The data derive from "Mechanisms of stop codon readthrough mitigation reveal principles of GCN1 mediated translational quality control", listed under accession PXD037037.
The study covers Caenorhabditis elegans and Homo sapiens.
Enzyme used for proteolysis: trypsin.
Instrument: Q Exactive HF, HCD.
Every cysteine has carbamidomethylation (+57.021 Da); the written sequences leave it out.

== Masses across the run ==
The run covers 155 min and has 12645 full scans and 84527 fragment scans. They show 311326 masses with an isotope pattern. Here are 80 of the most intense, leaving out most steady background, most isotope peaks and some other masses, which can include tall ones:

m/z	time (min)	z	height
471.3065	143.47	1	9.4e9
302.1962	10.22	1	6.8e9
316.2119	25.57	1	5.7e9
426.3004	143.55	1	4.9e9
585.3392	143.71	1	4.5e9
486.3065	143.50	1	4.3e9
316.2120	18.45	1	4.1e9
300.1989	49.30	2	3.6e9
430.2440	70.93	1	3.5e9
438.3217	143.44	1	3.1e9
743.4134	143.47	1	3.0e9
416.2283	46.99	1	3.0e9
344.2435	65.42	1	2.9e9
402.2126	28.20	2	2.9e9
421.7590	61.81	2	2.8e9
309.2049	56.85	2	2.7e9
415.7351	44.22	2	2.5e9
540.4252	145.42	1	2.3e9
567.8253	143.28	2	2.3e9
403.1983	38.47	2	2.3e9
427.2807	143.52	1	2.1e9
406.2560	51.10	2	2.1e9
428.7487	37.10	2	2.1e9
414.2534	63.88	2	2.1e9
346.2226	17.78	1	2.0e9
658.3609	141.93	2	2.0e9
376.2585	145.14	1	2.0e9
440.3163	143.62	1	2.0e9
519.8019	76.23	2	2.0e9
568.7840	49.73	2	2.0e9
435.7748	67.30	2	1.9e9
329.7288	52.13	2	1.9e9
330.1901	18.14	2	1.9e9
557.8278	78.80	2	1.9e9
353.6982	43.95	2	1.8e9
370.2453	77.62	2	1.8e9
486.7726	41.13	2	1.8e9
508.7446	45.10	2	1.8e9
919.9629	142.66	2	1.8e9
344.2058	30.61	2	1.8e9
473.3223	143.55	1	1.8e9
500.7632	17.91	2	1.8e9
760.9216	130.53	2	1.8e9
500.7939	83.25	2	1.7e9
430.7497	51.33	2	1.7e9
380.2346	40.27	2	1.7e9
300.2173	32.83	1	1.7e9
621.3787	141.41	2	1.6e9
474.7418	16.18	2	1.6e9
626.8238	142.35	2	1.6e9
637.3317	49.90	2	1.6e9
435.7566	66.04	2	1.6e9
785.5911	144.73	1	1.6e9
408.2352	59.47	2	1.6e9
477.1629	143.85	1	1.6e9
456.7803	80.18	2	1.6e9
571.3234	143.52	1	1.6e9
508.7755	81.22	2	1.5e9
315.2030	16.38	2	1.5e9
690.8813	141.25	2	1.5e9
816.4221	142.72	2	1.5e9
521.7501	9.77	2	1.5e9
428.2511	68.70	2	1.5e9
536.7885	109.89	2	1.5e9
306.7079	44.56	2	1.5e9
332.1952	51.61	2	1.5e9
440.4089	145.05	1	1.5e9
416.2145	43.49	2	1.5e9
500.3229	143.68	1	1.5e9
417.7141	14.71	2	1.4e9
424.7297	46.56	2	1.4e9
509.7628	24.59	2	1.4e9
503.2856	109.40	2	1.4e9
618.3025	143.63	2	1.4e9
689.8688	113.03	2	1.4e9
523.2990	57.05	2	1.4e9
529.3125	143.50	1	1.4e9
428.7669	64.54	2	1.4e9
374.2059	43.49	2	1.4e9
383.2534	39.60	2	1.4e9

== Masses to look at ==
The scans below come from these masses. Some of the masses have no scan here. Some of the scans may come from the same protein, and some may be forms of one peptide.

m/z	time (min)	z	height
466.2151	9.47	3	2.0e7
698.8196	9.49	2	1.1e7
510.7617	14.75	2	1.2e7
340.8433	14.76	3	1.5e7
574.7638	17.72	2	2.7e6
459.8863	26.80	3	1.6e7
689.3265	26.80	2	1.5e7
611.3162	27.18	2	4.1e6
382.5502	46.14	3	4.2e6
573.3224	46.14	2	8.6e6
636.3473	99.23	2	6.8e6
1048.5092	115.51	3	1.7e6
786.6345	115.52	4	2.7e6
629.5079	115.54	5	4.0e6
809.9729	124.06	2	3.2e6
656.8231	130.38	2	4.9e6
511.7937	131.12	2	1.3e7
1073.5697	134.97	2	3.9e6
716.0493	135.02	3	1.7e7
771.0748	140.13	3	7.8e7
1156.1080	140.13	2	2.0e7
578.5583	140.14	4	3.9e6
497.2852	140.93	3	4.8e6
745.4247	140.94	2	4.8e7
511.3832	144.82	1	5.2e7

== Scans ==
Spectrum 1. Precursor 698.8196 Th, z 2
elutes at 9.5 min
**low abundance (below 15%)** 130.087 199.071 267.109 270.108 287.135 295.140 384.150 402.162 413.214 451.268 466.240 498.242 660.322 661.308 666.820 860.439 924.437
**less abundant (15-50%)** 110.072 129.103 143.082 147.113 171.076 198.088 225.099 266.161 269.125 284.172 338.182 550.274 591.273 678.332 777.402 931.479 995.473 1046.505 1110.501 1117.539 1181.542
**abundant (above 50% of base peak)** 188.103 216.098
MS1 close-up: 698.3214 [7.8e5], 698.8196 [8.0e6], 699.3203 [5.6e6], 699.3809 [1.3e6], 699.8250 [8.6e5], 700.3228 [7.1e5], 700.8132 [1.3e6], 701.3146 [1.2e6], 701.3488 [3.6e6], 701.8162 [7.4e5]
Rank 1: NTADAM(ox)VQHEHK
Estimated confidence: 0.99
Peak annotations: {"Imm-H": 110.072, "y1-H2O": 129.103, "y1-NH3": 130.087, "y1": 147.113, "a2": 188.103, "b2-H2O": 198.088, "b2-NH3": 199.071, "b2": 216.098, "y2-H2O": 266.161, "int HE": 267.109, "b3-H2O": 269.125, "b3-NH3": 270.108, "y2": 284.172, "b3": 287.135, "b4-H2O": 384.150, "b4": 402.162, "y3": 413.214, "y8-CH4SO²⁺": 466.240, "y8²⁺": 498.242, "y4": 550.274, "y10²⁺": 591.273, "y5-H2O": 660.322, "y5-NH3": 661.308, "parent-CH4SO²⁺": 666.820, "y5": 678.332, "y6": 777.402, "y7-CH4SO": 860.439, "y7": 924.437, "y8-CH4SO": 931.479, "y8": 995.473, "y9-CH4SO": 1046.505, "y9": 1110.501, "y10-CH4SO": 1117.539, "y10": 1181.542}

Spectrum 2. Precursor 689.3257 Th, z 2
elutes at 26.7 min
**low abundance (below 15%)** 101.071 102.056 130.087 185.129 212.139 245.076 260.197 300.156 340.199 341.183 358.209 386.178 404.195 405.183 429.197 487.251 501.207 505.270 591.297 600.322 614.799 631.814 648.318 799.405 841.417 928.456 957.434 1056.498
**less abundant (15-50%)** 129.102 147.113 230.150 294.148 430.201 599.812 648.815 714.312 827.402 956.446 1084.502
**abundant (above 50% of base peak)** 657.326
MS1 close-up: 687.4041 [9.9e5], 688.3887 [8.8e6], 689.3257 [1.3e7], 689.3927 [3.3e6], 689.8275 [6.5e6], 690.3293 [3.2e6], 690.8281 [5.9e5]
Rank 1: DNRDVNLEQM(ox)K
Estimated confidence: 0.99
Peak annotations: {"Imm-Q": 101.071, "Imm-E": 102.056, "y1-H2O": 129.102, "y1-NH3": 130.087, "y1": 147.113, "y2-CH4SO": 230.150, "y2": 294.148, "y3-CH4SO": 358.209, "b3": 386.178, "y3-H2O": 404.195, "y3-NH3": 405.183, "y4-CH4SO": 487.251, "b4": 501.207, "y10-CH4SO²⁺": 599.812, "y10²⁺": 631.814, "parent-CH4SO²⁺": 657.326, "b6": 714.312, "a7": 799.405, "b7": 827.402, "b8": 956.446, "b9": 1084.502}

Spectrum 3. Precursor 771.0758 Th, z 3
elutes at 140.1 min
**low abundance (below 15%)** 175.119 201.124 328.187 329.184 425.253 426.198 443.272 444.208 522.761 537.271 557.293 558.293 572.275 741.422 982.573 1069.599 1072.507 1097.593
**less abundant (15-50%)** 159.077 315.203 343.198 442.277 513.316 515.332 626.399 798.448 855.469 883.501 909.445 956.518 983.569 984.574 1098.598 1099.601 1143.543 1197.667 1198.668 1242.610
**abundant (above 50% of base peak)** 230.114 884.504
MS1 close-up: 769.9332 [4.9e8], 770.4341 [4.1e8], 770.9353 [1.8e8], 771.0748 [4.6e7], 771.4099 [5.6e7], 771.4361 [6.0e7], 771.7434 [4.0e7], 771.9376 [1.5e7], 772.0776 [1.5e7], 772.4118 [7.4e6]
Rank 1: SLAQHSGLDYAVLTGGDIAPLGR
Estimated confidence: 0.99
Peak annotations: {"y1": 175.119, "b2": 201.124, "int LTGG": 329.184, "y4-NH3": 425.253, "y4": 442.277, "y5": 513.316, "b11²⁺": 572.275, "y6": 626.399, "y7": 741.422, "y8": 798.448, "y9": 855.469, "b9": 909.445, "y10": 956.518, "y11": 1069.599, "b10": 1072.507, "b11": 1143.543, "b12": 1242.610}
Likely interfering peptide: TGAIVDVPVGDGLLGR [z=2] - b2 159.077, b3 230.114, b4 343.198, y5 515.332, b6 557.293, y9 883.501, y10 982.573, y11 1097.593

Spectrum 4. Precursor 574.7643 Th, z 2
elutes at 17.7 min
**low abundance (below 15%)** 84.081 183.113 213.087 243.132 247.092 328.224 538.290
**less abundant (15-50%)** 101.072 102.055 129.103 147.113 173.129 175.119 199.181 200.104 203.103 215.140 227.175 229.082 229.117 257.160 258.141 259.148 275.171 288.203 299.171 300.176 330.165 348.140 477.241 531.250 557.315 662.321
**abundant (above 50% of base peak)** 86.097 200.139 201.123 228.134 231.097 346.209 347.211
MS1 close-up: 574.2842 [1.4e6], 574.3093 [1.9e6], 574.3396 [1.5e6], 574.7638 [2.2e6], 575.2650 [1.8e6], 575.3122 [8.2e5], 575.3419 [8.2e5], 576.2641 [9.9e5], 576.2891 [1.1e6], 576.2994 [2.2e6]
Rank 1: LDEENATNSR
Estimated confidence: 0.90
Peak annotations: {"Imm-L/I": 86.097, "Imm-E": 102.055, "y1": 175.119, "a2": 201.123, "b2": 229.117, "a3": 330.165, "y4": 477.241, "y5-NH3": 531.250, "y6": 662.321}

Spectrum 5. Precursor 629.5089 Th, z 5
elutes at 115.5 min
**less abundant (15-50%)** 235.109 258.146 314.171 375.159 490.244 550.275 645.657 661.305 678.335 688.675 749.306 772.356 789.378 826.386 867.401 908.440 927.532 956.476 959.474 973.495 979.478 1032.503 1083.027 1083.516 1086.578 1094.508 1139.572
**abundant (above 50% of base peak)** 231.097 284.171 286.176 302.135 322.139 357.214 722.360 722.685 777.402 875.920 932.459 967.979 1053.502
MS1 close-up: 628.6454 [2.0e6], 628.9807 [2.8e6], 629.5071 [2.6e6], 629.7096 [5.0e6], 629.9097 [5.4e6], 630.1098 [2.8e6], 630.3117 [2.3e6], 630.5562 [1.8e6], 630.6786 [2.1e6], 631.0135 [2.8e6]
Relative to scan 1, the neutral mass is about 1746.88 Da heavier. The peaks in common include that scan's y2, y4, y5 and y6.
Rank 1: SAYASETGVLTEAIVDRNTADAMVQHEHK
Estimated confidence: 0.99
Peak annotations: {"int ET": 231.097, "int AY": 235.109, "int TGV": 258.146, "y2": 284.171, "int TEA": 302.135, "int EAI": 314.171, "b3": 322.139, "y8²⁺": 490.244, "y4": 550.275, "y17³⁺": 645.657, "y5-NH3": 661.305, "y5": 678.335, "y18³⁺": 688.675, "y19³⁺": 722.360, "b8-H2O": 749.306, "y6": 777.402, "y14²⁺": 826.386, "y15-NH3²⁺": 867.401, "y15²⁺": 875.920, "y7": 908.440, "y16²⁺": 932.459, "y17-NH3²⁺": 959.474, "y17²⁺": 967.979, "b10": 979.478, "y18²⁺": 1032.503, "b21²⁺": 1083.027, "y9": 1094.508, "y20²⁺": 1139.572}

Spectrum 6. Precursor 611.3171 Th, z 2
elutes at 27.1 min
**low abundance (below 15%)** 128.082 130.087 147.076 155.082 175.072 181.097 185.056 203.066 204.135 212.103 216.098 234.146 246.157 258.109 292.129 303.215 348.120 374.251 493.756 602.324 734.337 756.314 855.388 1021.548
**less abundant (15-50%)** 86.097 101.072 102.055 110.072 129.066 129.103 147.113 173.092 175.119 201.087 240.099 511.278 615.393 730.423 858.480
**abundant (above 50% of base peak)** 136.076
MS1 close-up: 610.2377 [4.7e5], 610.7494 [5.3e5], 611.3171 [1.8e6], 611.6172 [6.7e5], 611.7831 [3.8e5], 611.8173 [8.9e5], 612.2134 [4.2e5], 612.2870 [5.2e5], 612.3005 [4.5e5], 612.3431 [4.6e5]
Rank 1: AEYQDQLARK
Estimated confidence: 0.99
Peak annotations: {"Imm-L/I": 86.097, "Imm-Q": 101.072, "Imm-E": 102.055, "y1-H2O": 129.103, "y1-NH3": 130.087, "Imm-Y": 136.076, "y1": 147.113, "a2": 173.092, "b2": 201.087, "int YQ": 292.129, "y2": 303.215, "y3": 374.251, "y8²⁺": 511.278, "y5": 615.393, "y6": 730.423, "y7": 858.480, "y8": 1021.548}

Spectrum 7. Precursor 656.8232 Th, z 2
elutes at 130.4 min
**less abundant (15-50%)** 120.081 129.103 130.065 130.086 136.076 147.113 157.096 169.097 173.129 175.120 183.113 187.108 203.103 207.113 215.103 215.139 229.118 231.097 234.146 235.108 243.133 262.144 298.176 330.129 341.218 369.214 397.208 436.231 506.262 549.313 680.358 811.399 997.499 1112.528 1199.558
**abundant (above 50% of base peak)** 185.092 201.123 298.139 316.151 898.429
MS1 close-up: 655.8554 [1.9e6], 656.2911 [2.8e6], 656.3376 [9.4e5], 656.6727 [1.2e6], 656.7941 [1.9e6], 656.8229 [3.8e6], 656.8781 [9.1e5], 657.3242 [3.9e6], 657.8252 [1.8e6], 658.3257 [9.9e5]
Rank 1: LSDVSMMIFNR
Estimated confidence: 0.99
Peak annotations: {"Imm-F": 120.081, "int VS-H2O": 169.097, "a2": 173.129, "y1": 175.120, "b2-H2O": 183.113, "int VS": 187.108, "b2": 201.123, "int DV": 215.103, "b3-H2O": 298.139, "b3": 316.151, "b4-H2O": 397.208, "y3": 436.231, "y4": 549.313, "y5": 680.358, "y6": 811.399, "y7": 898.429, "y8": 997.499, "y9": 1112.528, "y10": 1199.558}

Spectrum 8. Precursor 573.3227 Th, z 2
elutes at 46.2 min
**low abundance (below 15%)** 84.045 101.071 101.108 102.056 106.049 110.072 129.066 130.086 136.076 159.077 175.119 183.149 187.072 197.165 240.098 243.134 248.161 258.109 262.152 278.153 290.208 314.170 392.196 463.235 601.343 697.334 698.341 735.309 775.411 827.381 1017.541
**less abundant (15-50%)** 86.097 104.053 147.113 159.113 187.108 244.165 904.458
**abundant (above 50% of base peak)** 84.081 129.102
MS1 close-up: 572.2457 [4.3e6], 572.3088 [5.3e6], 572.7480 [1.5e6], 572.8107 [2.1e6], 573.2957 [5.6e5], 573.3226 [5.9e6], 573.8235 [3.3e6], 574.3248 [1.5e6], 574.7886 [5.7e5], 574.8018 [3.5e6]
Rank 1: KIEAQLANMK
Estimated confidence: 0.99
Peak annotations: {"Imm-E-H2O": 84.045, "Imm-K-NH3": 84.081, "Imm-L/I": 86.097, "Imm-Q": 101.071, "a1": 101.108, "Imm-E": 102.056, "Imm-M": 104.053, "y1-H2O": 129.102, "y1-NH3": 130.086, "y1": 147.113, "y2": 278.153, "int IEA": 314.170, "y3": 392.196, "y4": 463.235, "y7": 775.411, "y8": 904.458, "y9": 1017.541}

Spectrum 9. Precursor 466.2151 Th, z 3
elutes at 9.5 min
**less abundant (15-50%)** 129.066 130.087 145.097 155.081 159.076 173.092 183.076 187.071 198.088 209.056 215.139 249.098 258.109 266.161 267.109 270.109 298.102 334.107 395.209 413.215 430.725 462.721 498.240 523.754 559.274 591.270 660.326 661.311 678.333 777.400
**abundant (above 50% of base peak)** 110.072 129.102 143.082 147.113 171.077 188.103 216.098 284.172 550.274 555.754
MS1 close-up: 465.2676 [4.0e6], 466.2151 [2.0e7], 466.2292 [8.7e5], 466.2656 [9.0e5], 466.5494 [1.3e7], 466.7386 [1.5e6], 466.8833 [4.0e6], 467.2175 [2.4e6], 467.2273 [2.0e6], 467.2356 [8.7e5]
The same neutral mass as scan 1, in a different charge state and at about the same time. Recurring here: that scan's y1, y2, y3, y4, y5, y6, y8²⁺ and y10²⁺.
Rank 1: NTADAM(ox)VQHEHK
Estimated confidence: 0.99
Peak annotations: {"Imm-H": 110.072, "y1-H2O": 129.102, "y1-NH3": 130.087, "int TA-CO": 145.097, "y1": 147.113, "int TA-H2O": 155.081, "int AD-CO": 159.076, "int TA": 173.092, "int AD": 187.071, "a2": 188.103, "b2-H2O": 198.088, "b2": 216.098, "int HE-H2O": 249.098, "int ADA": 258.109, "y2-H2O": 266.161, "int HE": 267.109, "b3-NH3": 270.109, "y2": 284.172, "int DAM(ox)": 334.107, "y3": 413.215, "y7-CH4SO²⁺": 430.725, "y7²⁺": 462.721, "y8²⁺": 498.240, "y9-CH4SO²⁺": 523.754, "y4": 550.274, "y9²⁺": 555.754, "y10-CH4SO²⁺": 559.274, "y10²⁺": 591.270, "y5-H2O": 660.326, "y5-NH3": 661.311, "y5": 678.333, "y6": 777.400}

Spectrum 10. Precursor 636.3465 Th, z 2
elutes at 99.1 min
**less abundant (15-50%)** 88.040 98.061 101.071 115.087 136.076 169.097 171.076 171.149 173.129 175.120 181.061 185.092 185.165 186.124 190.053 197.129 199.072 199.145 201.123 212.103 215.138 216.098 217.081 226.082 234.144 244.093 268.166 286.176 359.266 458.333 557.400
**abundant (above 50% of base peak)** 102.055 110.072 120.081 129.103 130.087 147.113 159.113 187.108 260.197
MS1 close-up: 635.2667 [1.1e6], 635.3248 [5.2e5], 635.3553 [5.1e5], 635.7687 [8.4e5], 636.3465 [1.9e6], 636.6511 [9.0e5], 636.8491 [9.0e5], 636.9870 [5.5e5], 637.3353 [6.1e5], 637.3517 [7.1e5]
Rank 1: NENEDIVVVLK
Estimated confidence: 0.99
Peak annotations: {"Imm-D": 88.040, "Imm-E": 102.055, "y1-H2O": 129.103, "y1-NH3": 130.087, "y1": 147.113, "a2": 216.098, "b2-H2O": 226.082, "b2": 244.093, "y2": 260.197, "y3": 359.266, "y4": 458.333, "y5": 557.400}

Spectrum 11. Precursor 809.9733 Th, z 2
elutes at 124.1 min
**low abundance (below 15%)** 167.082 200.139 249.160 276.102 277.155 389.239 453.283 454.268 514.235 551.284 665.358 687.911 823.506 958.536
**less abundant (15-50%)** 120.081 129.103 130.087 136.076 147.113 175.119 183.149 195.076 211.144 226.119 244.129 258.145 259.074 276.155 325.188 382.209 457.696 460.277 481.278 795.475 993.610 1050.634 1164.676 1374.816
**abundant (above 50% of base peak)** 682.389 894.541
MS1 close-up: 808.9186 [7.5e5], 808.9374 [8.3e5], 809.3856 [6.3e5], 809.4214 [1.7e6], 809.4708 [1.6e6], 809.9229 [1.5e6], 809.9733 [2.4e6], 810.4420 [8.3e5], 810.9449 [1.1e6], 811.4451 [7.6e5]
Rank 1: KDPLNGVVLPPALER at M+1
Estimated confidence: 0.99
Peak annotations: {"y1": 175.119, "int PL-CO": 183.149, "int PL": 211.144, "b2-H2O": 226.119, "b2": 244.129, "int PLN": 325.188, "int PLNG": 382.209, "y7-H2O²⁺": 389.239, "b4": 454.268, "int PLNGV": 481.278, "b5-NH3": 551.284, "y6-NH3": 665.358, "y6": 682.389, "y13²⁺": 687.911, "y7": 795.475, "y8": 894.541, "y9": 993.610, "y10": 1050.634, "y11": 1164.676, "y13": 1374.816}

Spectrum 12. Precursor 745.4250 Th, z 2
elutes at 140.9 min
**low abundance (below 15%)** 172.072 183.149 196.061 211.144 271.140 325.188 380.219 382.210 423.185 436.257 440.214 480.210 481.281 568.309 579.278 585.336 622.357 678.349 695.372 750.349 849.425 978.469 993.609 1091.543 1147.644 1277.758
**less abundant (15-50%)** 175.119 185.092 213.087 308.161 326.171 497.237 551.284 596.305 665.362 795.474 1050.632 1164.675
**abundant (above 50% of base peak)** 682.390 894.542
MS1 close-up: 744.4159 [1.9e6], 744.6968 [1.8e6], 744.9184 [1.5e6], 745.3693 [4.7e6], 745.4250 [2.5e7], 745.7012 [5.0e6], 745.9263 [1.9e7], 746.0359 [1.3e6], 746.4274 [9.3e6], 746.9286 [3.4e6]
Rank 1: DPLNGVVLPPALER
Estimated confidence: 0.99
Peak annotations: {"int NG": 172.072, "y1": 175.119, "int PL-CO": 183.149, "a2": 185.092, "int PL": 211.144, "b2": 213.087, "int NGV": 271.140, "b3-H2O": 308.161, "int PLN": 325.188, "b3": 326.171, "int PLNG": 382.210, "b4-NH3": 423.185, "b4": 440.214, "b5-NH3": 480.210, "int PLNGV": 481.281, "b5": 497.237, "y5-NH3": 568.309, "b6-NH3": 579.278, "y5": 585.336, "b6": 596.305, "y6-NH3": 665.362, "b7-NH3": 678.349, "y6": 682.390, "b7": 695.372, "y7": 795.474, "y8": 894.542, "y9": 993.609, "y10": 1050.632, "y11-NH3": 1147.644, "y11": 1164.675, "y12": 1277.758}
Likely interfering peptide: WNTENQLGTVIEVNEQFGR [z=3] - y6 750.349, y7 849.425, y8 978.469, y9 1091.543

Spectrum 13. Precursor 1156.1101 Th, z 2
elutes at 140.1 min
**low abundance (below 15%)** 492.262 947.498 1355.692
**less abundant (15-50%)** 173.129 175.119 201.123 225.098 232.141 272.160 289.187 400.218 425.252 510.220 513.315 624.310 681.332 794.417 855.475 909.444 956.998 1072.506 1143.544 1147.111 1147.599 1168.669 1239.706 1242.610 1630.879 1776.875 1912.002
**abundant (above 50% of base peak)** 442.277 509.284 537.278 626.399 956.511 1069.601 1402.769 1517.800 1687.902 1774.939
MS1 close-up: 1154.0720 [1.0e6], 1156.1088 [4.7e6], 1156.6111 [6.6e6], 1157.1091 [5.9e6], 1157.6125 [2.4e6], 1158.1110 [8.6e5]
Same neutral mass as scan 3, in a different charge state and at about the same time. Shared peaks include that scan's b12, y1, y4, y5, y6, y9, y10 and y11.
Rank 1: SLAQHSGLDYAVLTGGDIAPLGR
Estimated confidence: 0.99
Peak annotations: {"a2": 173.129, "y1": 175.119, "b2": 201.123, "int HS": 225.098, "y2": 232.141, "b3": 272.160, "b4": 400.218, "y4-NH3": 425.252, "y4": 442.277, "a5": 509.284, "y5": 513.315, "b5": 537.278, "b6": 624.310, "y6": 626.399, "b7": 681.332, "b8": 794.417, "y9": 855.475, "b9": 909.444, "y19-H2O²⁺": 947.498, "y10": 956.511, "y11": 1069.601, "b10": 1072.506, "b11": 1143.544, "parent-H2O²⁺": 1147.111, "parent-NH3²⁺": 1147.599, "y12": 1168.669, "y13": 1239.706, "b12": 1242.610, "b13": 1355.692, "y14": 1402.769, "y15": 1517.800, "y16": 1630.879, "y17": 1687.902, "y18": 1774.939, "y19": 1912.002}

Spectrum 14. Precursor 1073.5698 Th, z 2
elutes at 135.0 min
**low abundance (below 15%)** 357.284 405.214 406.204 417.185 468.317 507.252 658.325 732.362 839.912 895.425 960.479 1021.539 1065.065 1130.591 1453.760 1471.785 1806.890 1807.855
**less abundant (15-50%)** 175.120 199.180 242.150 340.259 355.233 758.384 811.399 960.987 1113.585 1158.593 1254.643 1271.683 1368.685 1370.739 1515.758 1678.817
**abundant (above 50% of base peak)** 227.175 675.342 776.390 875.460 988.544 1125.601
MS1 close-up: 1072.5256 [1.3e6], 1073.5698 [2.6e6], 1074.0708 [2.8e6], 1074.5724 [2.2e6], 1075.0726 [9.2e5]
Rank 1: ILLQYFNEHIVTPATSGSR
Estimated confidence: 0.99
Peak annotations: {"y1": 175.120, "a2": 199.180, "b2": 227.175, "int LQ": 242.150, "b3": 340.259, "int LLQ": 355.233, "int LQY": 405.214, "y4": 406.204, "b4": 468.317, "y5": 507.252, "y7": 675.342, "y14²⁺": 758.384, "y8": 776.390, "y15²⁺": 839.912, "y9": 875.460, "y16-NH3²⁺": 895.425, "y17²⁺": 960.479, "y17²⁺+i": 960.987, "y10": 988.544, "b8": 1021.539, "parent-NH3²⁺": 1065.065, "y11": 1125.601, "b9": 1158.593, "y12": 1254.643, "b10": 1271.683, "y13": 1368.685, "b11": 1370.739, "b12": 1471.785, "y14": 1515.758, "y15": 1678.817, "y16": 1806.890}

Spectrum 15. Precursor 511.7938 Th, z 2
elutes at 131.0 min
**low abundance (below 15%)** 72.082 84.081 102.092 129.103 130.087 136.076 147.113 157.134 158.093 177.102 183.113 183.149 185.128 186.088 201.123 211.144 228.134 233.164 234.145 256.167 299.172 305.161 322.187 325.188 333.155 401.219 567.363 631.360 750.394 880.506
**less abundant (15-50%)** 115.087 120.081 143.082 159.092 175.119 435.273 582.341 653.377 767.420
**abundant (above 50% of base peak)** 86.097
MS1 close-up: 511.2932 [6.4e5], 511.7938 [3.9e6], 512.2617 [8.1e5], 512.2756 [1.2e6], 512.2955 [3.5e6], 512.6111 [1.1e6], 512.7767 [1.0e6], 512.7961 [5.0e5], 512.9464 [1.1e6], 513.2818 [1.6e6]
Rank 1: AALNAFLFR
Estimated confidence: 0.99
Peak annotations: {"Imm-L/I": 86.097, "a2": 115.087, "Imm-F": 120.081, "b2": 143.082, "int AL-CO": 157.134, "y1-NH3": 158.093, "y1": 175.119, "int AL": 185.128, "int NA": 186.088, "int LN": 228.134, "b3": 256.167, "int ALN": 299.172, "y2-NH3": 305.161, "y2": 322.187, "int NAF": 333.155, "y3": 435.273, "y4": 582.341, "y5": 653.377, "y6-NH3": 750.394, "y6": 767.420, "y7": 880.506}

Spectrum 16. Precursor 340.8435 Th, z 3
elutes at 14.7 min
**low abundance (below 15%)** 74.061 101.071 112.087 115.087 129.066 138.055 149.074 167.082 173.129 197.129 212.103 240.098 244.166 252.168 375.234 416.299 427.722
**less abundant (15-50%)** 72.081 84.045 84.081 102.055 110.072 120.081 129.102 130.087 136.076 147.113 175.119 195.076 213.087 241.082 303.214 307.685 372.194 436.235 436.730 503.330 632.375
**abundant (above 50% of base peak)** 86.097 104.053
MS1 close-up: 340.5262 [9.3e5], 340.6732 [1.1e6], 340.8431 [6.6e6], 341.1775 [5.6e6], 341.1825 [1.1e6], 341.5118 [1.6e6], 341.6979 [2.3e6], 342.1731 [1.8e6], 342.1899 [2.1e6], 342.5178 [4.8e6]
Rank 1: MQEESLRK
Estimated confidence: 0.98
Peak annotations: {"y1²⁺": 74.061, "Imm-E-H2O": 84.045, "Imm-K-NH3": 84.081, "Imm-L/I": 86.097, "Imm-Q": 101.071, "Imm-E": 102.055, "Imm-M": 104.053, "Imm-R-NH3": 112.087, "y1-H2O": 129.102, "y1-NH3": 130.087, "y1": 147.113, "y4²⁺": 252.168, "y2": 303.214, "y5-H2O²⁺": 307.685, "y3": 416.299, "y7-H2O²⁺": 436.235, "y7-NH3²⁺": 436.730, "y4": 503.330, "y5": 632.375}

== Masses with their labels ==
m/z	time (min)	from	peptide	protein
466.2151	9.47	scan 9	NTADAM(ox)VQHEHK	atad-3
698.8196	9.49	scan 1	NTADAM(ox)VQHEHK	atad-3
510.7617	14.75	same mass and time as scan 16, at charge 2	MQEESLRK	atad-3
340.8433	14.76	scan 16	MQEESLRK	atad-3
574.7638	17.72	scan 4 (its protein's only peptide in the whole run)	LDEENATNSR	riok-3 (rests on one peptide)
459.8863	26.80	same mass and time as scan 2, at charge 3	DNRDVNLEQM(ox)K	atad-3
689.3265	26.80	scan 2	DNRDVNLEQM(ox)K	atad-3
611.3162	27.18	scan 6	AEYQDQLARK	atad-3
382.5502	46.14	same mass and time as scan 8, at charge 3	KIEAQLANMK	atad-3
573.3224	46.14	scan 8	KIEAQLANMK	atad-3
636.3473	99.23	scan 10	NENEDIVVVLK	pnn-1
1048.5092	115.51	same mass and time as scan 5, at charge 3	SAYASETGVLTEAIVDRNTADAMVQHEHK	atad-3
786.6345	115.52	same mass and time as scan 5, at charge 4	SAYASETGVLTEAIVDRNTADAMVQHEHK	atad-3
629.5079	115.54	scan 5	SAYASETGVLTEAIVDRNTADAMVQHEHK	atad-3
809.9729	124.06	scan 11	KDPLNGVVLPPALER at M+1	atad-3
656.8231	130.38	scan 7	LSDVSMMIFNR	erh-2
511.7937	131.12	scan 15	AALNAFLFR	atad-3
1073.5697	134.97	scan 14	ILLQYFNEHIVTPATSGSR	atad-3
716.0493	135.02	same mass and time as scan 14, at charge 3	ILLQYFNEHIVTPATSGSR	atad-3
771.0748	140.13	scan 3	SLAQHSGLDYAVLTGGDIAPLGR	atad-3
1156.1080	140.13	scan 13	SLAQHSGLDYAVLTGGDIAPLGR	atad-3
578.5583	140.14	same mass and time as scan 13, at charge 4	SLAQHSGLDYAVLTGGDIAPLGR	atad-3
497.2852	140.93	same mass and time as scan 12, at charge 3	DPLNGVVLPPALER	atad-3
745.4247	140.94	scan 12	DPLNGVVLPPALER	atad-3
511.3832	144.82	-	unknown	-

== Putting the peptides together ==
- Scans 1, 2, 3, 5, 6, 8, 9, 11, 12, 13, 14, 15 and 16: 11 peptides of ATPase family AAA domain-containing protein 3 (atad-3, Q20748). These scans cover residues 92-101, 127-136, 148-155, 199-209, 309-323, 361-383, 428-436, 481-499 and 539-567 of its 595 residues.